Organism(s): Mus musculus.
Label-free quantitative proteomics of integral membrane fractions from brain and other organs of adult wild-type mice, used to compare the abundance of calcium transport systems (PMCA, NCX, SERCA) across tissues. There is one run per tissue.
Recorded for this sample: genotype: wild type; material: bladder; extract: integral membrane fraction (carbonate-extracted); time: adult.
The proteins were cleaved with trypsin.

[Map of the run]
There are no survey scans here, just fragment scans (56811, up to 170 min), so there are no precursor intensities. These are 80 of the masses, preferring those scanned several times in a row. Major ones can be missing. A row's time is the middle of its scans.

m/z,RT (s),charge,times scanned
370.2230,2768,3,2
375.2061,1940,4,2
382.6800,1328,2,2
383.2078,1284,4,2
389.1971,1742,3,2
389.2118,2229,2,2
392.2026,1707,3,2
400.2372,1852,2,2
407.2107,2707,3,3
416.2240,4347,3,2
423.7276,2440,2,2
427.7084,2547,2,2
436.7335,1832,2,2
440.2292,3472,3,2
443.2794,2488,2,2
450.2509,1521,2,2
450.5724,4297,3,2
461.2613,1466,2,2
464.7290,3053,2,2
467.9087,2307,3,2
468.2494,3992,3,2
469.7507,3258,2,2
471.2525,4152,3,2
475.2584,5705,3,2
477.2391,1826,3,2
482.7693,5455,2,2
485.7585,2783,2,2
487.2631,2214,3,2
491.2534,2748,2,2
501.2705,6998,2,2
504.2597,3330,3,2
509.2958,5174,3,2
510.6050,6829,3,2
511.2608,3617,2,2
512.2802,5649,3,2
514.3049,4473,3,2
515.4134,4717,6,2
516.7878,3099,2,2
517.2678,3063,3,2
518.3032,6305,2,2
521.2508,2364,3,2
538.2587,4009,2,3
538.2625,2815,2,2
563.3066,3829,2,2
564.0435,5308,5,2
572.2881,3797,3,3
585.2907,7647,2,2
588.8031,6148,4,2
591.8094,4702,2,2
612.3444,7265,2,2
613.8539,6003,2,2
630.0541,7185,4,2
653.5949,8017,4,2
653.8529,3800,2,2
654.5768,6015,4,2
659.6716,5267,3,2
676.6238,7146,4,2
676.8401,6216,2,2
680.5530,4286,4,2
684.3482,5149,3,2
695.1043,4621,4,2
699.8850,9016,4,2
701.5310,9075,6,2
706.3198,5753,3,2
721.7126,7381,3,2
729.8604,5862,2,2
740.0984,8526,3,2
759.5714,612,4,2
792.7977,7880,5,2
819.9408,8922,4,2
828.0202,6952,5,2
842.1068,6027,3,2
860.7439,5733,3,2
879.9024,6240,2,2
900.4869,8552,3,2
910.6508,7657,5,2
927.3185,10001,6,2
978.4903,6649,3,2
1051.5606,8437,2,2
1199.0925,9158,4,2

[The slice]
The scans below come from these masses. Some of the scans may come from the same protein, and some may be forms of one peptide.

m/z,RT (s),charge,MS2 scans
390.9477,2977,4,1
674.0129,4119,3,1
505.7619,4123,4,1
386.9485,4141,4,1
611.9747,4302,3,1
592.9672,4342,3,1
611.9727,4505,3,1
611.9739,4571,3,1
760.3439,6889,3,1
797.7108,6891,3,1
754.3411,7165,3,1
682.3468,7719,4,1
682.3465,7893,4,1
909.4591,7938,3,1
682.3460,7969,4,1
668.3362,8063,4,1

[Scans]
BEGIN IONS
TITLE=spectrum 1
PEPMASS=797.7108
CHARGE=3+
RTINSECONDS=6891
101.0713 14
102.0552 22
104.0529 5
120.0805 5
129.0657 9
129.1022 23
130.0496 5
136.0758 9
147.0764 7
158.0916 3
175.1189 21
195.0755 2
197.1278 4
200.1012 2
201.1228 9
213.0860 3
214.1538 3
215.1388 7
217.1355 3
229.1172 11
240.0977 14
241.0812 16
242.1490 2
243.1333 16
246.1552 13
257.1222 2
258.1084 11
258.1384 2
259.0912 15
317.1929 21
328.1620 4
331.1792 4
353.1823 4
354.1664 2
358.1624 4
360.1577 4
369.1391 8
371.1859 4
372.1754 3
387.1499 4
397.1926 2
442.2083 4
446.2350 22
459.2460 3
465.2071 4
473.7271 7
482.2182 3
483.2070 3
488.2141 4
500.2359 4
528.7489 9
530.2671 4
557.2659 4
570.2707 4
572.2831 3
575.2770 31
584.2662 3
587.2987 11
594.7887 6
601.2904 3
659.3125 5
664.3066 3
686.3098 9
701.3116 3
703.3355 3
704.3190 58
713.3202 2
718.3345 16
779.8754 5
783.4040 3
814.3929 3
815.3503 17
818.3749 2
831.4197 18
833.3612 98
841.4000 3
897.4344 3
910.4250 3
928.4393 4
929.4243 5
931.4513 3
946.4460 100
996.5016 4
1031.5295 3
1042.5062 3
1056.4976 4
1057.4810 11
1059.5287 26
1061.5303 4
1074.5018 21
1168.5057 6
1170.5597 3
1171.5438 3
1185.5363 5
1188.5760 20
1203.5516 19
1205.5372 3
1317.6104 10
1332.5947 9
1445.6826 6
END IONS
Match: KMAQQMLDLEEQLEEEEAAR - confident, 99%
Fragment assignments:
946.45  b8
833.36  y7
704.32  y6
575.28  y5
1059.53  b9
446.24  y4
102.06  imm E
317.19  y3
175.12  y1
1074.50  y9
1188.58  b10
1203.55  y10
831.42  b7
815.35  y7-H2O
243.13  internal LE
241.08  internal EE-H2O
718.33  b6
259.09  internal EE
240.10  internal EQ-H2O
101.07  imm Q
246.16  y2
1057.48  y9-NH3
258.11  internal EQ
229.12  internal LD
587.30  b5
1317.61  b11
201.12  internal LD-CO
528.75  y9-H2O 2+
686.31  y6-H2O
1332.59  y11
369.14  internal EEQ-H2O
473.73  b8 2+
215.14  internal LE-CO
1445.68  b12
594.79  b10 2+
104.05  imm M
1185.54  y10-H2O
929.42  b8-NH3
659.31  b11 2+
779.88  b13 2+
928.44  b8-H2O
500.24  internal LEEQ
1056.50  y9-H2O
387.15  internal EEQ
557.27  y5-H2O
328.16  internal AQQ
442.21  b4-NH3
358.16  internal DLE
570.27  b5-NH3
331.18  b3
530.27  b9 2+
360.16  internal MLD
465.21  b8-NH3 2+
488.21  internal QMLD
214.15  internal QL-CO
158.09  y1-NH3
1042.51  b9-NH3
1170.56  b10-H2O
372.18  internal LEE
701.31  b6-NH3
1031.53  a9
814.39  b7-NH3
1171.54  b10-NH3
200.10  internal AQ
354.17  internal LEE-H2O
242.15  internal QL
257.12  internal QQ

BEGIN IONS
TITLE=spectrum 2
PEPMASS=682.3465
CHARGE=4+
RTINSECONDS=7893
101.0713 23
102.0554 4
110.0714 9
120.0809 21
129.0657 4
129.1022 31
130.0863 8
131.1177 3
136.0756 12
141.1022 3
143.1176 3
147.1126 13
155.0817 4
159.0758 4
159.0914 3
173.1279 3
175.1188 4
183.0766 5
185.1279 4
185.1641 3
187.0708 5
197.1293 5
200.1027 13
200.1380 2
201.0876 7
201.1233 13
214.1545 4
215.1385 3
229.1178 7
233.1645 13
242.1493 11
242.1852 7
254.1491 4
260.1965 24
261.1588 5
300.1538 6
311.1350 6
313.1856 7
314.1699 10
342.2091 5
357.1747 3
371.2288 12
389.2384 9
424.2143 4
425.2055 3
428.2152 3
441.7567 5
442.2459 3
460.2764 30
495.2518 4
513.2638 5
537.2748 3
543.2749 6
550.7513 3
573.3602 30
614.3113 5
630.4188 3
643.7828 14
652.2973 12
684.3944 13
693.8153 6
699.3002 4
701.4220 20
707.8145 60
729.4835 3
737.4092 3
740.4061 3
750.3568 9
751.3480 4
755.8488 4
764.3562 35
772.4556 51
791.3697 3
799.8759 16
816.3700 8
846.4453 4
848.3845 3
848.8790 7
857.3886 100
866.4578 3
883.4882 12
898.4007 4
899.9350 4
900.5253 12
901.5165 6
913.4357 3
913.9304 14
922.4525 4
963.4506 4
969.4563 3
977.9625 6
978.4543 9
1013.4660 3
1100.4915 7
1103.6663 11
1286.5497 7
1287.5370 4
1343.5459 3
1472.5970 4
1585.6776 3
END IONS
Match: KLEGDASDFHE[Carbamidomethyl]QIADLQAQIAELK - likely, 80%; alternatively KLEGDASDFH[Carbamidomethyl]EQIADLQAQIAELK - unlikely, 10%
Fragment assignments for the leading candidate:
857.39  b15 2+
707.81  b12 2+
772.46  y7
764.36  b13 2+
129.10  y1-H2O
573.36  y5
460.28  y4
260.20  y2
101.07  imm Q
120.08  imm F
701.42  y6
799.88  b14 2+
913.93  b16 2+
643.78  b11 2+
684.39  y6-NH3
147.11  y1
201.12  internal DL-CO
200.10  internal QA
900.53  y8
883.49  y8-NH3
371.23  b3
652.30  b17 3+
242.15  internal QI
314.17  internal IAE
110.07  imm H
389.24  y3
816.37  b8
130.09  y1-NH3
201.09  internal AE
1100.49  b10
848.88  b15-NH3 2+
313.19  internal QIA
1286.55  b11
229.12  internal DL
242.19  b2
543.27  b5
977.96  b17 2+
300.15  internal LEG
441.76  y8-H2O 2+
342.21  y6-H2O 2+
187.07  internal EG
614.31  b6
183.08  internal AE-H2O
185.13  internal IA
102.06  imm E
214.15  internal QI-CO
963.45  b9
159.08  internal AS
699.30  b12-NH3 2+
755.85  b13-NH3 2+
442.25  y8-NH3 2+
1013.47  b18 2+
550.75  b10 2+
791.37  b14-NH3 2+
848.38  b15-H2O 2+
969.46  b17-NH3 2+
428.22  internal E[Carbamidomethyl]QI
357.17  internal DLQ

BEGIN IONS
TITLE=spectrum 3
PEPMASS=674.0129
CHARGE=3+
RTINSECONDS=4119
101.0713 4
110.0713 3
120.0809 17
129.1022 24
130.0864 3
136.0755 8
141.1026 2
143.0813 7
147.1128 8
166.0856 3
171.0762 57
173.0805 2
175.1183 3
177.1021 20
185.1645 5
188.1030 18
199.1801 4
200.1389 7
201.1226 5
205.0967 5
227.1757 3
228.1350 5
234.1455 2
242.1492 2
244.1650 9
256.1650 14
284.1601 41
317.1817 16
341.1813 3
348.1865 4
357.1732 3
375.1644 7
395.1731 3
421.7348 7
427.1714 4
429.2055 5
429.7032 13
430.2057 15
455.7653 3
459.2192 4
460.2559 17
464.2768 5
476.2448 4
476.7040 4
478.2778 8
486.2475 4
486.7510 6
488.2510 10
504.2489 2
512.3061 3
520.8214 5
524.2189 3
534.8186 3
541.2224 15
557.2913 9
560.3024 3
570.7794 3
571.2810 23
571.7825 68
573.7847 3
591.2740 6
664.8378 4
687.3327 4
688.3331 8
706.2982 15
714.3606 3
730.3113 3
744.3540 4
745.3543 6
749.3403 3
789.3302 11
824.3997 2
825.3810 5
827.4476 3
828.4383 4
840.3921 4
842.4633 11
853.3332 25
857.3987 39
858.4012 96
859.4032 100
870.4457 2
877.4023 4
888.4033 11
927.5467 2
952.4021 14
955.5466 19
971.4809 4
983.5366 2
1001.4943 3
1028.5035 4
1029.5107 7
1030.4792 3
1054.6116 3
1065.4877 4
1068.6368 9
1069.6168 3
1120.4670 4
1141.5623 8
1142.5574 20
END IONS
Match: IKKLEDDILVM[Oxidation]DDQNSK - probable, 90%
Fragment assignments:
853.33  y7
129.10  y1-H2O
955.55  b8
706.30  y6
952.40  y8
842.46  b7
888.40  y8-CH4SO
1068.64  b9
478.28  b8 2+
147.11  y1
421.73  b7 2+
591.27  y5
476.70  y8 2+
1065.49  y9
427.17  y7 2+
459.22  y4-NH3
101.07  imm Q
348.19  y3
476.24  y4
534.82  b9 2+
130.09  y1-NH3
395.17  y7-CH4SO 2+
1001.49  y9-CH4SO
166.09  y3-NH3 2+
234.15  y2
927.55  a8

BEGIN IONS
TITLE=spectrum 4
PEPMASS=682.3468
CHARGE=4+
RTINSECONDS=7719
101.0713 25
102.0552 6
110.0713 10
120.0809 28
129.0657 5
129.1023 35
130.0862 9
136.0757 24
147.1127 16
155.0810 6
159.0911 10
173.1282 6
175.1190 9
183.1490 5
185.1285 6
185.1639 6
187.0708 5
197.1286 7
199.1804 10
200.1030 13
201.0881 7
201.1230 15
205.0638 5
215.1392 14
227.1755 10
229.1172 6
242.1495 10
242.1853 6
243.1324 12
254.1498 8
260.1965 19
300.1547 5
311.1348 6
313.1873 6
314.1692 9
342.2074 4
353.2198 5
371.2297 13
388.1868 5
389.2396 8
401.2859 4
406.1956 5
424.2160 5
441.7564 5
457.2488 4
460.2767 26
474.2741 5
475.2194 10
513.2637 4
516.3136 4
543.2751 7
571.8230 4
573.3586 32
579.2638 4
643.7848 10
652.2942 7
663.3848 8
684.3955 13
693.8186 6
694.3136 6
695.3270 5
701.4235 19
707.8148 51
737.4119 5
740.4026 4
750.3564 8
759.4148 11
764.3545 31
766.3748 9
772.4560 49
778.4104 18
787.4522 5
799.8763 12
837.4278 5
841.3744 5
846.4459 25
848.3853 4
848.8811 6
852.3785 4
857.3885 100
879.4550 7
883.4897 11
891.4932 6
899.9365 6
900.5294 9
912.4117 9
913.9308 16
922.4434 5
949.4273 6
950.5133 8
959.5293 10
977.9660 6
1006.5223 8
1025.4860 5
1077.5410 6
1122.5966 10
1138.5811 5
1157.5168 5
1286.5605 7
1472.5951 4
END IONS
Match: KLEGDASDFH[Carbamidomethyl]EQIADLQAQIAELK - possible, 50%; alternatively KLEGDASD[Carbamidomethyl]FHEQIADLQAQIAELK - unlikely, 20%; alternatively something unlisted - unlikely, 30%
Fragment assignments for the leading candidate:
857.39  b15 2+
707.81  b12 2+
772.46  y7
129.10  y1-H2O
573.36  y5
764.35  b13 2+
120.08  imm F
460.28  y4
101.07  imm Q
701.42  y6
260.20  y2
913.93  b16 2+
147.11  y1
201.12  internal DL-CO
215.14  internal LE-CO
200.10  internal QA
684.40  y6-NH3
371.23  b3
243.13  internal LE
799.88  b14 2+
883.49  y8-NH3
110.07  imm H
643.78  b11 2+
242.15  internal QI
130.09  y1-NH3
314.17  internal IAE
389.24  y3
543.28  b5
201.09  internal AE
1286.56  b11
242.19  b2
102.06  imm E
848.88  b15-NH3 2+
313.19  internal QIA
977.97  b17 2+
185.13  internal IA
229.12  internal DL
353.22  b3-H2O
300.15  internal LEG
187.07  internal EG
441.76  y8-H2O 2+
1157.52  b10
342.21  y6-H2O 2+
579.26  b10 2+
848.39  b15-H2O 2+

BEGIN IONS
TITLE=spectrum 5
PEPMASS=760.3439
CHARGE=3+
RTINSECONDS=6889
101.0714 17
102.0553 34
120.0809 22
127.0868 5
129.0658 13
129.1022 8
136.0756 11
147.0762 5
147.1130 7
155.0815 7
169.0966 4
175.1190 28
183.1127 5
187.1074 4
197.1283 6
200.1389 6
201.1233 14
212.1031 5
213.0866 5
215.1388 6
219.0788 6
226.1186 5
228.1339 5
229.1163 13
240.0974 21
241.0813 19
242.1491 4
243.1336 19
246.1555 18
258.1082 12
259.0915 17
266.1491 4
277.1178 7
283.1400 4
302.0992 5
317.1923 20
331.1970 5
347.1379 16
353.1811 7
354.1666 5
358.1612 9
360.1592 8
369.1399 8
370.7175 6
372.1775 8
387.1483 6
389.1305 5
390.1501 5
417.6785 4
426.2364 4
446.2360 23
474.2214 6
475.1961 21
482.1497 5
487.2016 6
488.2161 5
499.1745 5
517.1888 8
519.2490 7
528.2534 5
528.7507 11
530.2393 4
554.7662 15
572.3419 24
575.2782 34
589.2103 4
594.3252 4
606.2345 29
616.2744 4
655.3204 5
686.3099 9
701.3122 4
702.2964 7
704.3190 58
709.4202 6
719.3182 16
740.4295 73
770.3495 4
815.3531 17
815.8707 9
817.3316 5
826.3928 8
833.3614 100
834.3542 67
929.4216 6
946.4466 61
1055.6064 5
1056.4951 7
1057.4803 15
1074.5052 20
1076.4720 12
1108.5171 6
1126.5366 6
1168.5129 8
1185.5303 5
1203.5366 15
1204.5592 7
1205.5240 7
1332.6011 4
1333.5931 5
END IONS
Against scan 1, the neutral mass is about 112.10 Da lighter. Shared peaks include scan 1's y3, y4, y5, y6, y7, y9, y10 and y11. Moved by the same mass: scan 1's b3 to 219.08 (b2 here), b5 to 475.20 (b4 here), b6 to 606.23 (b5 here), b7 to 719.32 (b6 here), b8 to 834.35 (b7 here).
Match: M[Oxidation]AQQMLDLEEQLEEEEAAR - confident, 99%
Fragment assignments:
833.36  y7
834.35  b7
946.45  y8
704.32  y6
102.06  imm E
575.28  y5
606.23  b5
175.12  y1
446.24  y4
475.20  b4
240.10  internal EQ-H2O
317.19  y3
1074.51  y9
241.08  internal EE-H2O
243.13  internal LE
246.16  y2
815.35  y7-H2O
101.07  imm Q
259.09  internal EE
719.32  b6
347.14  b3
1203.54  y10
1057.48  y9-NH3
201.12  internal LD-CO
229.12  internal LD
1076.47  b9
258.11  internal EQ
528.75  y9-H2O 2+
686.31  y6-H2O
358.16  internal DLE
369.14  internal EEQ-H2O
360.16  internal MLD
372.18  internal LEE
155.08  b2-CH4SO
1205.52  b10
1056.50  y9-H2O
702.30  b6-NH3
215.14  internal LE-CO
219.08  b2
387.15  internal EEQ
487.20  internal DLEE
929.42  b8-H2O
655.32  b6-CH4SO
1333.59  y11 isotope
1185.53  y10-H2O
354.17  internal LEE-H2O
488.22  internal QMLD
1332.60  y11
701.31  b6-H2O
242.15  internal QL
283.14  b3-CH4SO
770.35  b7-CH4SO
589.21  b5-NH3

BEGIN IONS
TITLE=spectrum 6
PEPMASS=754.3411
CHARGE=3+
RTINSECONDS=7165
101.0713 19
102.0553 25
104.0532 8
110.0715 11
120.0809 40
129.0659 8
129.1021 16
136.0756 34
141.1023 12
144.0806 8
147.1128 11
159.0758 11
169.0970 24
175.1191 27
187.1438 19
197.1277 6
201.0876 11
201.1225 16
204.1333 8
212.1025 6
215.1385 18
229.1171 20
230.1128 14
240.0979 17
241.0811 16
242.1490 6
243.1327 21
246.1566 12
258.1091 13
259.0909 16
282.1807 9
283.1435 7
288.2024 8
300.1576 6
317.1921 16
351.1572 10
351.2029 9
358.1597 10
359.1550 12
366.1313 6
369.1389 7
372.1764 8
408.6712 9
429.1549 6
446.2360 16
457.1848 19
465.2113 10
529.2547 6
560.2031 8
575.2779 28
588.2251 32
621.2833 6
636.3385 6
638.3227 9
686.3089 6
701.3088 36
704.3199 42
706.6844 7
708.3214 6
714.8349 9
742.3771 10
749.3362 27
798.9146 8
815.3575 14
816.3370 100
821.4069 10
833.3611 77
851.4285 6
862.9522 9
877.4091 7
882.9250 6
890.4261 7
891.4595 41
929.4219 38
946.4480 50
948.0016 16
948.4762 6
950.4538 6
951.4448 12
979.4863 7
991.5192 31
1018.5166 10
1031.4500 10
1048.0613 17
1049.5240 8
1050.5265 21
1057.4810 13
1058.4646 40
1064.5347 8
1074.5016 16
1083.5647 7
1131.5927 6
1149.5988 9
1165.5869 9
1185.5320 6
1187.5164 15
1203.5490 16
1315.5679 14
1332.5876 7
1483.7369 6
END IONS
Match: no peptide assigned

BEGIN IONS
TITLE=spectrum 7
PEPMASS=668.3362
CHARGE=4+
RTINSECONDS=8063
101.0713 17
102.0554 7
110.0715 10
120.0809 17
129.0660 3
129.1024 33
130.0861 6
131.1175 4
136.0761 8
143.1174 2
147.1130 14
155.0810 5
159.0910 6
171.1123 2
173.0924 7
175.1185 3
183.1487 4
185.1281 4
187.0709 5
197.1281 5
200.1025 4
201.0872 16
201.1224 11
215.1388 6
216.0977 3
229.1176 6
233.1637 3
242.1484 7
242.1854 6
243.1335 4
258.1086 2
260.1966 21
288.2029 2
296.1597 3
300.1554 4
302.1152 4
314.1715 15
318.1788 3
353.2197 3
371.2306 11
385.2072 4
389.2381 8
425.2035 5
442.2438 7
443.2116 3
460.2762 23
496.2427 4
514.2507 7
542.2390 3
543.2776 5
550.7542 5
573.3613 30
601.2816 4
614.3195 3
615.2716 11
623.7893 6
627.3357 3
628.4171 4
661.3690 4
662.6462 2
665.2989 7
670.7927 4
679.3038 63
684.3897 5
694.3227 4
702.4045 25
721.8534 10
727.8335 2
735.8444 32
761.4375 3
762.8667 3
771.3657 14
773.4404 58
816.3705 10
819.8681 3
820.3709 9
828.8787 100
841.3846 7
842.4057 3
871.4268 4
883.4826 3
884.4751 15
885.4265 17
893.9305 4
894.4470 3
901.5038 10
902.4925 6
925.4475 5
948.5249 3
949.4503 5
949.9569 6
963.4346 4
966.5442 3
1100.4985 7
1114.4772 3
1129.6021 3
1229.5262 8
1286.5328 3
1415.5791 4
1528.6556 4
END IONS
Match: KLEGDASDFHEQIADLQAQ[Deamidated]IAELK - confident, 99%
Fragment assignments:
828.88  b15 2+
679.30  b12 2+
773.44  y7
129.10  y1-H2O
735.84  b13 2+
573.36  y5
702.40  y6
460.28  y4
260.20  y2
885.43  b16 2+
101.07  imm Q
120.08  imm F
201.09  internal AQ[Deamidated]
884.48  y8-NH3
314.17  internal AQ[Deamidated]I
147.11  y1
771.37  b14 2+
371.23  b3
615.27  b11 2+
201.12  internal DL-CO
110.07  imm H
816.37  b8
901.50  y8
820.37  b15-NH3 2+
389.24  y3
102.06  imm E
173.09  internal AQ[Deamidated]-CO
442.24  y8-H2O 2+
242.15  internal QI
1100.50  b10
215.14  internal LE-CO
949.96  b17 2+ isotope
242.19  b2
130.09  y1-NH3
229.12  internal DL
187.07  internal EG
543.28  b5
550.75  b10 2+
684.39  y6-H2O
949.45  b17 2+
963.43  b9
243.13  internal LE
185.13  internal IA
300.16  internal LEG
385.21  internal AQ[Deamidated]IA
200.10  internal QA
670.79  b12-NH3 2+
614.32  b6
819.87  b15-H2O 2+
542.24  b10-NH3 2+
443.21  internal Q[Deamidated]IAE
883.48  y8-H2O
1129.60  y10
353.22  b3-H2O
258.11  internal EQ

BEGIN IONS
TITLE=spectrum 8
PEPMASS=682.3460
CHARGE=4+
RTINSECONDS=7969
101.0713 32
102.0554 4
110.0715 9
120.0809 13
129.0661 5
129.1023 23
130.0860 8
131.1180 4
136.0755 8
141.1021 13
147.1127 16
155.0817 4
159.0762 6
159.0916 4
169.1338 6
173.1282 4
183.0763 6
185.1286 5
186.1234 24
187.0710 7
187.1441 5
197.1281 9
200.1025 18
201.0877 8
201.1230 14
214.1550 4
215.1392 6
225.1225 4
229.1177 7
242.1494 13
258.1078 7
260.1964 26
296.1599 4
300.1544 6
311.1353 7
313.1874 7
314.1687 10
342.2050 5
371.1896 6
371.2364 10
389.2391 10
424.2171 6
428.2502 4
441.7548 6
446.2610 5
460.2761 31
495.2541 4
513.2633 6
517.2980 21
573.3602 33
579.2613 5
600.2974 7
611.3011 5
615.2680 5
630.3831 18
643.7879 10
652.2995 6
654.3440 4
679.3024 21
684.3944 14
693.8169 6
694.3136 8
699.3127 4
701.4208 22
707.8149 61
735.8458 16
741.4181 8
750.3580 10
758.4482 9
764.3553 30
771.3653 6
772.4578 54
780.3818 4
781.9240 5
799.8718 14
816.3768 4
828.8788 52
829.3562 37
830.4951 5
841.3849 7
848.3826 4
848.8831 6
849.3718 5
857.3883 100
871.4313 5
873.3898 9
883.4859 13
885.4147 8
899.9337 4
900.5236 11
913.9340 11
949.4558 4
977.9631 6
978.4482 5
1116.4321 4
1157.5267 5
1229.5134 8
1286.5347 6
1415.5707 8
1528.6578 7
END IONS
Match: K[Carbamidomethyl]LEGDASDFHEQIADLQAQIAELK - possible, 45%; alternatively [Carbamidomethyl]-KLEGDASDFHEQIADLQAQIAELK - unlikely, 35%; alternatively KLE[Carbamidomethyl]GDASDFHEQIADLQAQIAELK - unlikely, 5%; alternatively something unlisted - unlikely, 15%
Fragment assignments for the leading candidate:
857.39  b15 2+
707.81  b12 2+
772.46  y7
573.36  y5
101.07  imm Q
460.28  y4
764.36  b13 2+
260.20  y2
129.10  y1-H2O
701.42  y6
200.10  internal QA
147.11  y1
799.87  b14 2+
201.12  internal DL-CO
684.39  y6-NH3
883.49  y8-NH3
141.10  b2-H2O 2+
120.08  imm F
242.15  internal QI
913.93  b16 2+
900.52  y8
643.79  b11 2+
314.17  internal IAE
389.24  y3
110.07  imm H
873.39  b8
201.09  internal AE
130.09  y1-NH3
187.07  internal EG
313.19  internal QIA
258.11  internal EQ
229.12  internal DL
600.30  b5
183.08  internal AE-H2O
159.08  internal AS
977.96  b17 2+
848.88  b15-NH3 2+
300.15  internal LEG
371.19  internal EQI
441.75  y8-H2O 2+
652.30  b17 3+
579.26  b10 2+
342.21  y6-H2O 2+
185.13  internal IA
1157.53  b10
296.16  internal IAE-H2O
102.06  imm E
699.31  b12-NH3 2+
428.25  b3
848.38  b15-H2O 2+
214.16  internal QI-CO

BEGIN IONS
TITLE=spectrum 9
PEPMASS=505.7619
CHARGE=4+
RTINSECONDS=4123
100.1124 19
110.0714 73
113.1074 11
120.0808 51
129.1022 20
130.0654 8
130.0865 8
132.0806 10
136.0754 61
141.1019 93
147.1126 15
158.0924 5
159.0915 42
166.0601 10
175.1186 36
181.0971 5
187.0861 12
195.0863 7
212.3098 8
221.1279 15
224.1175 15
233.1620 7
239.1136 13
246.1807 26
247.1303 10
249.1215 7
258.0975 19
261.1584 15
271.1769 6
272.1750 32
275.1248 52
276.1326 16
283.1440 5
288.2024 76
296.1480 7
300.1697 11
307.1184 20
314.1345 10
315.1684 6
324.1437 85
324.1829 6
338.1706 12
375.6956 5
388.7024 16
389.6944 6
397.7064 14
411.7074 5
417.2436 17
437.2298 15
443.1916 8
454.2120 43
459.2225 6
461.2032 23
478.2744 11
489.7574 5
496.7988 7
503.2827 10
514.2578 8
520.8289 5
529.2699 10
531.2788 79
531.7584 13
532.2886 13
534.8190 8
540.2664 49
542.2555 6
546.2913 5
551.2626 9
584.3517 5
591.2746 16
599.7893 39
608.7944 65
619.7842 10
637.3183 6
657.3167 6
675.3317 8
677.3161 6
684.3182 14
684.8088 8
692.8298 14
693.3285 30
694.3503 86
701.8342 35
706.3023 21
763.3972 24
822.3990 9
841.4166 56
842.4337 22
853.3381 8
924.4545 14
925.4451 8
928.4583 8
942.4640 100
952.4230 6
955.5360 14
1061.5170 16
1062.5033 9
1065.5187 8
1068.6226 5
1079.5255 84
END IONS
Same neutral mass as scan 3, in a different charge state and at about the same time. The peaks in common include that scan's b8 2+, b9, b9 2+, y1, y5, y6, y7 and y8.
Match: IKKLEDDILVM[Oxidation]DDQNSK - probable, 90%
Fragment assignments:
706.30  y6
129.10  y1-H2O
591.27  y5
147.11  y1
955.54  b8
478.27  b8 2+
534.82  b9 2+
130.09  y1-NH3
853.34  y7
928.46  b16-H2O 2+
459.22  y4-NH3
952.42  y8
1068.62  b9
584.35  b10 2+

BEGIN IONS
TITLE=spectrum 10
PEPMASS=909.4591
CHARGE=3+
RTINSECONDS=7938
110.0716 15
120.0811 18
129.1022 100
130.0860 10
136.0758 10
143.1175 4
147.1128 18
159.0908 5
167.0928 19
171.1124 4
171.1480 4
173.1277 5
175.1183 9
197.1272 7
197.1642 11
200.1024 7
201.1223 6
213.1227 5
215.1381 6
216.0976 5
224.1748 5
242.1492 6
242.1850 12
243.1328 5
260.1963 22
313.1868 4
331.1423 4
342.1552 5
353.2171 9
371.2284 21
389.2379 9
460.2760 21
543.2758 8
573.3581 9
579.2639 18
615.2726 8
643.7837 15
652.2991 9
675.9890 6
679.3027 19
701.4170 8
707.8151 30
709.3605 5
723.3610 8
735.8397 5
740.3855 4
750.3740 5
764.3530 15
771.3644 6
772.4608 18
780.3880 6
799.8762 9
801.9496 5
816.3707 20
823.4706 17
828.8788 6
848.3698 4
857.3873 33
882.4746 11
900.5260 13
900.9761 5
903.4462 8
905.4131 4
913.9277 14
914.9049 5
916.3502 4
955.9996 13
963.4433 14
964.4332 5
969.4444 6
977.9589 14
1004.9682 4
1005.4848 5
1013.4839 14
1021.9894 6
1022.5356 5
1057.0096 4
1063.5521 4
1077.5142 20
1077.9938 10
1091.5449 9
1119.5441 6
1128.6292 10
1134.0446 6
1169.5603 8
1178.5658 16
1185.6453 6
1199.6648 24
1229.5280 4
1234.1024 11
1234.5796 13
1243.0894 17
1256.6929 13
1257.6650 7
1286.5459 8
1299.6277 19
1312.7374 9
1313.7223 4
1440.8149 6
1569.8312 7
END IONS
Relative to scan 7, the neutral mass is about 56.04 Da heavier. Shared peaks include scan 7's b5, b8, b9, y1, y2, y3, y4 and y5.
Match: KLEGDASDFH[Carbamidomethyl]EQIADLQAQIAELK - probable, 90%
Fragment assignments:
129.10  y1-H2O
857.39  b15 2+
707.82  b12 2+
1199.66  y11
260.20  y2
371.23  b3
460.28  y4
816.37  b8
1077.51  b19 2+
1299.63  y23 2+
772.46  y7
147.11  y1
120.08  imm F
579.26  b10 2+
1243.09  y22 2+
1178.57  y21 2+
643.78  b11 2+
110.07  imm H
764.35  b13 2+
913.93  b16 2+
977.96  b17 2+
963.44  b9
1013.48  b18 2+
1234.58  y22-NH3 2+
956.00  y16 2+
900.53  y8
242.19  b2
882.47  y15 2+
1234.10  b22 2+
130.09  y1-NH3
1128.63  y10
573.36  y5
389.24  y3
1312.74  y12
353.22  b3-H2O
799.88  b14 2+
903.45  precursor-H2O 3+
543.28  b5
701.42  y6
1169.56  b21 2+
1286.55  b11
1569.83  y14
200.10  internal QA
1440.81  y13
242.15  internal QI
215.14  internal LE-CO
1134.04  b20 2+
969.44  b17-NH3 2+
243.13  internal LE
224.17  b2-H2O
342.16  internal FH[Carbamidomethyl]
905.41  b16-NH3 2+
1004.97  b18-NH3 2+
313.19  internal QIA
848.37  b15-H2O 2+

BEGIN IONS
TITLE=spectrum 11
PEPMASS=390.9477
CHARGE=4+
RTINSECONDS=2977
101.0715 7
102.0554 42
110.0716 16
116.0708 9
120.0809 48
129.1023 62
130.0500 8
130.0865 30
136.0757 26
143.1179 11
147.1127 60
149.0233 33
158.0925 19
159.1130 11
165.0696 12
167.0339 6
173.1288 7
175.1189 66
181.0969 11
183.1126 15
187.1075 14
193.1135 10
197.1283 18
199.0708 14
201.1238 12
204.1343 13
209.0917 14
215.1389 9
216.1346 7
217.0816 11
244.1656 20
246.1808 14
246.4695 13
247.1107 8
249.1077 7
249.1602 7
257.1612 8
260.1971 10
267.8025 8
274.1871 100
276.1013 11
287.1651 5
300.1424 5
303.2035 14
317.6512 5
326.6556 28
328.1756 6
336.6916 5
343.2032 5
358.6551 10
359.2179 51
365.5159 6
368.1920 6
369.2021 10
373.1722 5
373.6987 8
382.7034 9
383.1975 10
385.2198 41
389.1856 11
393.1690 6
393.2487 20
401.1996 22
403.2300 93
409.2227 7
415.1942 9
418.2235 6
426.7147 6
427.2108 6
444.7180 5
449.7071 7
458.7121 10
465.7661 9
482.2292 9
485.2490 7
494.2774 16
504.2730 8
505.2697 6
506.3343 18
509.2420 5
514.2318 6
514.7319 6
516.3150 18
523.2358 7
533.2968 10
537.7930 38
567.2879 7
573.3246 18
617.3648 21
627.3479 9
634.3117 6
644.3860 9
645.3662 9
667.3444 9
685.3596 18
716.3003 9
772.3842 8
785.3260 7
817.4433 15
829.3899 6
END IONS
Match: SKHESM[Oxidation]ISELEVR - confident, 98%
Fragment assignments:
274.19  y2
403.23  y3
175.12  y1
102.06  imm E
385.22  y3-H2O
158.09  y1-NH3
516.32  y4
110.07  imm H
458.71  b8 2+
358.66  b6 2+
193.11  y3-H2O 2+
627.35  y5-H2O
415.19  b7 2+
645.37  y5
482.23  b4
716.30  b6
257.16  y2-NH3
523.24  b9 2+
449.71  b8-H2O 2+
216.13  b2
514.73  b9-H2O 2+ isotope
514.23  b9-H2O 2+
829.39  b7

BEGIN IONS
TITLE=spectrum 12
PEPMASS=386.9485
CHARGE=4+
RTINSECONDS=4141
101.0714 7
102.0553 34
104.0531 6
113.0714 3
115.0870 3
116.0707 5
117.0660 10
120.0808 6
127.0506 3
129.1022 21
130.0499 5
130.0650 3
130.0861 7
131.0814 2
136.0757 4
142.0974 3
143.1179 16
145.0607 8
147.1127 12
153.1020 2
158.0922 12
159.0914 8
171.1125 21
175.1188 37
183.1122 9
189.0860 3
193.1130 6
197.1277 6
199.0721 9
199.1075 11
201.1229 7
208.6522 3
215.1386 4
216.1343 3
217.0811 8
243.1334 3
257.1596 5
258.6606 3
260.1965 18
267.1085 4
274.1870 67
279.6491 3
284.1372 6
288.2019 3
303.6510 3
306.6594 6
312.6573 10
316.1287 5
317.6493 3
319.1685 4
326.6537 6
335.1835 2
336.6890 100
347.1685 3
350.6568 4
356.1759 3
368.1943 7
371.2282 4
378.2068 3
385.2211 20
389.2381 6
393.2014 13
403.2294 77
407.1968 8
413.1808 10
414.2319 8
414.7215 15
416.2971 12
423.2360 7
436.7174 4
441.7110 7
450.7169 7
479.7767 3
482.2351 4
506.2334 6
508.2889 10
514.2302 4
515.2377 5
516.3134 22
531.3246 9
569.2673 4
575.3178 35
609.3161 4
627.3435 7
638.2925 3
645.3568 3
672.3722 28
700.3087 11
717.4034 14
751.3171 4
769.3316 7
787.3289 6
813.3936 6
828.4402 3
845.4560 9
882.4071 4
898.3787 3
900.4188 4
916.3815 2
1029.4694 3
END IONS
Relative to scan 11, the neutral mass is about 16.00 Da lighter. Recurring here: scan 11's b2, b4, y1, y2, y3, y4 and y5. Shifted by that mass, divided by the ion's charge: scan 11's b6 to 700.31, b6 2+ to 350.66, b7 to 813.39, b7 2+ to 407.20, b8 2+ to 450.72.
Match: SKHESMISELEVR - confident, 98%
Fragment assignments:
403.23  y3
274.19  y2
175.12  y1
102.06  imm E
516.31  y4
385.22  y3-H2O
414.72  y7-NH3 2+
158.09  y1-NH3
700.31  b6
199.11  b2-NH3
414.23  y7-H2O 2+
407.20  b7 2+
441.71  b8-H2O 2+
627.34  y5-H2O
450.72  b8 2+
423.24  y7 2+
506.23  b9-H2O 2+
104.05  imm M
193.11  y3-H2O 2+
813.39  b7
257.16  y2-NH3
515.24  b9 2+
350.66  b6 2+
569.27  b5
882.41  b8-H2O
482.24  b4
900.42  b8
216.13  b2
828.44  y7-NH3
1029.47  b9
258.66  y4 2+
645.36  y5
335.18  b3-H2O

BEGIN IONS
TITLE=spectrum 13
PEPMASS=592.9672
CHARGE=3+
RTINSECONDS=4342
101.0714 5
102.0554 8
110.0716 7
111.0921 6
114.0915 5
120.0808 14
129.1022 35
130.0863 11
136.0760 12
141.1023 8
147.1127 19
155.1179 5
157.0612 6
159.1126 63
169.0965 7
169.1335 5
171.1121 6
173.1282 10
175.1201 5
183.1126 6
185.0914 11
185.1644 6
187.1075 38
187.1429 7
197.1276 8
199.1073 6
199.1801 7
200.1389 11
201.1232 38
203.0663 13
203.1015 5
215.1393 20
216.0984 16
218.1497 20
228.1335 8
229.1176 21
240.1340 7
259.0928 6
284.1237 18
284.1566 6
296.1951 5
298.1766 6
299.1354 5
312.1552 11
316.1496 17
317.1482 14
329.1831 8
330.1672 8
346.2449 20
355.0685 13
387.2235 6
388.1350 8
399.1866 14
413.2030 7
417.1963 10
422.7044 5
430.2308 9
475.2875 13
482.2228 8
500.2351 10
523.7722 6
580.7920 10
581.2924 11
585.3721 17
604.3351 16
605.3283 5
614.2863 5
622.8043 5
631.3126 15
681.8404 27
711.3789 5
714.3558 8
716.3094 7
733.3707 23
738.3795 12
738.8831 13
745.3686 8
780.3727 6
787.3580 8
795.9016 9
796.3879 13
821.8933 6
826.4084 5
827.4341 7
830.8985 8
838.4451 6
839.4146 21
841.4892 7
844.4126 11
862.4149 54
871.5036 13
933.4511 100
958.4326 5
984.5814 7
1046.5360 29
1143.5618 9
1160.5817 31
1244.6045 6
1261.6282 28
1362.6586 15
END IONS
Match: VSDLTTNLAEEEEKAK - confident, 99%
Fragment assignments:
933.45  y8
159.11  a2
862.41  y7
201.12  y2-NH3
187.11  b2
129.10  y1-H2O
1160.58  y10
1046.54  y9
1261.63  y11
681.84  y12 2+
733.37  y6
839.41  y15 2+
229.12  internal DL
346.24  y3
218.15  y2
215.14  internal LT
147.11  y1
284.12  b3-H2O
316.15  internal SDL
604.34  y5
216.10  internal TN
631.31  y11 2+
317.15  internal TTN
738.88  y13 2+ isotope
475.29  y4
203.07  internal SD
738.38  y13 2+
581.29  y10 2+ isotope
844.41  y7-H2O
200.14  y2-H2O
130.09  y1-NH3
312.16  internal DLT-H2O
185.09  internal TT-H2O
417.20  internal SDLT
580.79  y10 2+
1143.56  y10-NH3
430.23  internal LTTN
795.90  y14 2+
330.17  internal DLT
102.06  imm E
228.13  internal NL
388.14  internal EEE
329.18  internal TNL
197.13  internal LT-H2O
830.90  y15-NH3 2+
169.10  b2-H2O
187.14  internal LT-CO
1244.60  y11-NH3
259.09  internal EE
523.77  y9 2+
780.37  b14 2+
203.10  internal TT
299.14  internal TTN-H2O
422.70  y7-H2O 2+
622.80  y11-NH3 2+

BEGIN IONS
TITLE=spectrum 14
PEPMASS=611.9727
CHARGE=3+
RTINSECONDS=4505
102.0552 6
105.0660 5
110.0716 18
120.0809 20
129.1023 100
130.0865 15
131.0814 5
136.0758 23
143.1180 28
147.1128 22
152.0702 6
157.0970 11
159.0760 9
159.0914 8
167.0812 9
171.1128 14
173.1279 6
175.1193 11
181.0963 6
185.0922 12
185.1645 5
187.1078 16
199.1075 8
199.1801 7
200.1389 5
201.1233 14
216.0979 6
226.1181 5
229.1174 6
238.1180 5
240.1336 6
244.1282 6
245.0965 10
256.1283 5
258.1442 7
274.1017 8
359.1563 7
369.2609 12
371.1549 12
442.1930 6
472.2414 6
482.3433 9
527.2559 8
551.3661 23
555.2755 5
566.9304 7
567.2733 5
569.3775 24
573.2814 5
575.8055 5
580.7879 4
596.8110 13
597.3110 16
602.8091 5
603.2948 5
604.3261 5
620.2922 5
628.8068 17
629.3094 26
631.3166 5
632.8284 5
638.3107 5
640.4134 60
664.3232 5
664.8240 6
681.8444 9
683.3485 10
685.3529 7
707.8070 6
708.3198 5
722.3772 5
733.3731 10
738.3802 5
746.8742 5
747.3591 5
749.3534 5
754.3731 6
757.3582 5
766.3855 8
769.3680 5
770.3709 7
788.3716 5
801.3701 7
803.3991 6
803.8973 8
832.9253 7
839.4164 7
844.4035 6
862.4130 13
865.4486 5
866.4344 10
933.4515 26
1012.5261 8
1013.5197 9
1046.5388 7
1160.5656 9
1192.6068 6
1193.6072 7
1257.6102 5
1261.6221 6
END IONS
Compared with scan 13, the neutral mass is about 57.02 Da heavier. Shared peaks include that scan's y9, y10, y10 2+, y11, y11 2+, y12 2+, y13 2+ and y15 2+. Shifted by that mass: scan 13's b2 to 244.13.
Match: [Carbamidomethyl]-VSDLTTNLAEEEEKAK - probable, 85%; alternatively something unlisted - unlikely, 15%
Fragment assignments:
129.10  a1
933.45  y8
147.11  y1
130.09  y1-NH3
201.12  y2-NH3
862.41  y7
157.10  b1
733.37  y6
1160.57  y10
681.84  y12 2+
1046.54  y9
839.42  y15 2+
359.16  b3
770.37  b7-H2O
472.24  b4
244.13  b2
844.40  b15 2+
102.06  imm E
1261.62  y11
738.38  y13 2+
631.32  y11 2+
573.28  b5
788.37  b7
555.28  b5-H2O
226.12  b2-H2O
604.33  y5
200.14  y2-H2O
580.79  y10 2+

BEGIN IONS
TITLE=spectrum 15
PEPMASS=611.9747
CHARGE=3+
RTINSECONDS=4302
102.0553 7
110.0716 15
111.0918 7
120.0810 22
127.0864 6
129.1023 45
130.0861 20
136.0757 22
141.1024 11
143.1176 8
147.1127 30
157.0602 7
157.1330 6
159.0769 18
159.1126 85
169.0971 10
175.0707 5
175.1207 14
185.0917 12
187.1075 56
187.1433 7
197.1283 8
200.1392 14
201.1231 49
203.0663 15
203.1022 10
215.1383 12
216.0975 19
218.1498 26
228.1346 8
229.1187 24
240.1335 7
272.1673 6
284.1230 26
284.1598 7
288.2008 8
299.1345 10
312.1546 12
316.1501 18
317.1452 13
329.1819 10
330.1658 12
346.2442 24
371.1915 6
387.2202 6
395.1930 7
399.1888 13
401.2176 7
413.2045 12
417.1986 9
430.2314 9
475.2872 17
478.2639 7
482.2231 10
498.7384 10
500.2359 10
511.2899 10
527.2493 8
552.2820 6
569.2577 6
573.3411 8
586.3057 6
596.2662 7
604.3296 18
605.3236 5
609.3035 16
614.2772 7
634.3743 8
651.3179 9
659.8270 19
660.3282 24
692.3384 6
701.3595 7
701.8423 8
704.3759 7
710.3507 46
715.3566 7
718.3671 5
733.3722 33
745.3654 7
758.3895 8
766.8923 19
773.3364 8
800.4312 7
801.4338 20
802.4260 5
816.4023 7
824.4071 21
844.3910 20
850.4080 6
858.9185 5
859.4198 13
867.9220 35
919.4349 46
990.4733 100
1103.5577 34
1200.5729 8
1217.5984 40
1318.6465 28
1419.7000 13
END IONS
Same precursor as scan 14, but 3 min earlier. A modification may sit on another residue here, which would move the fragments between the two sites. The peaks in common include that scan's y1, y5 and y6.
Match: VSDLTTNLAE[Carbamidomethyl]EEEKAK - probable, 90%
Fragment assignments:
990.47  y8
159.11  a2
187.11  b2
201.12  y2-NH3
710.35  y12 2+
919.43  y7
129.10  y1-H2O
1217.60  y10
867.92  y15 2+
1103.56  y9
733.37  y6
147.11  y1
1318.65  y11
284.12  b3-H2O
218.15  y2
660.33  y11 2+ isotope
346.24  y3
229.12  internal DL
824.41  y14 2+
130.09  y1-NH3
659.83  y11 2+
766.89  y13 2+
216.10  internal TN
316.15  internal SDL
604.33  y5
475.29  y4
609.30  y10 2+
203.07  internal SD
200.14  y2-H2O
317.15  internal TTN
1419.70  y12
215.14  internal LT
185.09  internal TT-H2O
330.17  internal DLT
312.15  internal DLT-H2O
169.10  b2-H2O
500.24  internal LAE[Carbamidomethyl]E
299.13  internal TTN-H2O
203.10  internal TT
329.18  internal TNL
651.32  y11-NH3 2+
417.20  internal SDLT
430.23  internal LTTN
701.84  y12-NH3 2+
228.13  internal NL
197.13  internal LT-H2O
1200.57  y10-NH3
102.06  imm E
715.36  y6-H2O
187.14  internal LT-CO
552.28  y9 2+
371.19  internal LAE[Carbamidomethyl]
175.07  internal SD-CO
858.92  y15-H2O 2+

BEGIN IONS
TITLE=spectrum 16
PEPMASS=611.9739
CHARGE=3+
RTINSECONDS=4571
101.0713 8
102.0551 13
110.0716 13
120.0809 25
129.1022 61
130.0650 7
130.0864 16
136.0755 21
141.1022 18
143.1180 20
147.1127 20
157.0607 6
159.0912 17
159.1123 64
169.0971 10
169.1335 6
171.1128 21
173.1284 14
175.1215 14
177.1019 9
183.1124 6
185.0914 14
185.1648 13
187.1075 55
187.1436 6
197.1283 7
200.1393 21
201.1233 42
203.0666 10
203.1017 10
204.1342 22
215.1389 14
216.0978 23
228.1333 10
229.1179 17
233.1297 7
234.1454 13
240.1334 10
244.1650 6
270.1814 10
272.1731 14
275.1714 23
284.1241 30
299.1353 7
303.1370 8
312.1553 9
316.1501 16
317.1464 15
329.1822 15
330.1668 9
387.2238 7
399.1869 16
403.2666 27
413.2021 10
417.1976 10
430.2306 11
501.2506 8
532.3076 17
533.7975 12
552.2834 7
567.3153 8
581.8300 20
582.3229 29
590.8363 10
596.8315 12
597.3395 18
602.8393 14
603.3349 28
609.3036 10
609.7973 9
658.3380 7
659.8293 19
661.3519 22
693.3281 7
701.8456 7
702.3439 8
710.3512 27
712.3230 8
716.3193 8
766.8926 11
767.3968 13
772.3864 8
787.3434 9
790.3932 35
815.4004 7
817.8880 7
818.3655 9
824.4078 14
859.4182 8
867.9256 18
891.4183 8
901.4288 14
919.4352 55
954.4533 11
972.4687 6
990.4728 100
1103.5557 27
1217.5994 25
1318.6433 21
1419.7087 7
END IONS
Same precursor as scan 15, but 4 min later. A modification may sit on another residue here, which would move the fragments between the two sites. Shared peaks include scan 15's y10, y10 2+, y11, y11 2+, y12 2+, y13 2+, y14 2+ and y15 2+.
Match: VSDLTTNLAEEEEK[Carbamidomethyl]AK - likely, 70%; alternatively something unlisted - unlikely, 30%
Fragment assignments:
990.47  y8
159.11  a2
129.10  y1-H2O
919.44  y7
187.11  b2
201.12  y2-NH3
790.39  y6
284.12  b3-H2O
1103.56  y9
403.27  y3
710.35  y12 2+
1217.60  y10
216.10  internal TN
661.35  y5
1318.64  y11
200.14  y2-H2O
147.11  y1
659.83  y11 2+
867.93  y15 2+
229.12  internal DL
532.31  y4
130.09  y1-NH3
316.15  internal SDL
329.18  internal TNL
317.15  internal TTN
901.43  y7-H2O
824.41  y14 2+
215.14  internal LT
185.09  internal TT-H2O
102.06  imm E
767.40  y13 2+ isotope
430.23  internal LTTN
766.89  y13 2+
228.13  internal NL
169.10  b2-H2O
203.10  internal TT
417.20  internal SDLT
609.30  y10 2+
203.07  internal SD
312.16  internal DLT-H2O
330.17  internal DLT
772.39  y6-H2O
299.14  internal TTN-H2O
815.40  y14-H2O 2+
552.28  y9 2+
197.13  internal LT-H2O
972.47  y8-H2O
187.14  internal LT-CO

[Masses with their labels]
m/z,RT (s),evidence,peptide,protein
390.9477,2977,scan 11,SKHESM[Oxidation]ISELEVR,Myh11
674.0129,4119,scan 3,IKKLEDDILVM[Oxidation]DDQNSK,Myh11
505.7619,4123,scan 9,IKKLEDDILVM[Oxidation]DDQNSK,Myh11
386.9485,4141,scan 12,SKHESMISELEVR,Myh11
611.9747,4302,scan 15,VSDLTTNLAE[Carbamidomethyl]EEEKAK,Myh11
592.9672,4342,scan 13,VSDLTTNLAEEEEKAK,Myh11
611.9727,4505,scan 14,[Carbamidomethyl]-VSDLTTNLAEEEEKAK,Myh11
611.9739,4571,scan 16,VSDLTTNLAEEEEK[Carbamidomethyl]AK (uncertain),"Myh11, if the peptide is right"
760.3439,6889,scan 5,M[Oxidation]AQQMLDLEEQLEEEEAAR,Myh11
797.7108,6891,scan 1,KMAQQMLDLEEQLEEEEAAR,Myh11
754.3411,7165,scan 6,unassigned,-
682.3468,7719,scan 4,KLEGDASDFH[Carbamidomethyl]EQIADLQAQIAELK (uncertain),"Myh11, if the peptide is right"
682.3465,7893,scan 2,KLEGDASDFHE[Carbamidomethyl]QIADLQAQIAELK (site uncertain),Myh11
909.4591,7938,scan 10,KLEGDASDFH[Carbamidomethyl]EQIADLQAQIAELK,Myh11
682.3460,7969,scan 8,K[Carbamidomethyl]LEGDASDFHEQIADLQAQIAELK (site uncertain),Myh11
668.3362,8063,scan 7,KLEGDASDFHEQIADLQAQ[Deamidated]IAELK,Myh11

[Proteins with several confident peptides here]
- Scans 1, 2, 3, 5, 7, 8, 9, 10, 11, 12, 13, 14 and 15: 6 peptides of Myosin-11 (Myh11, O08638). These scans cover residues 947-966, 980-996, 1008-1023, 1030-1042 and 1059-1082 of its 1972 residues. Scans 4 and 16 may belong here too.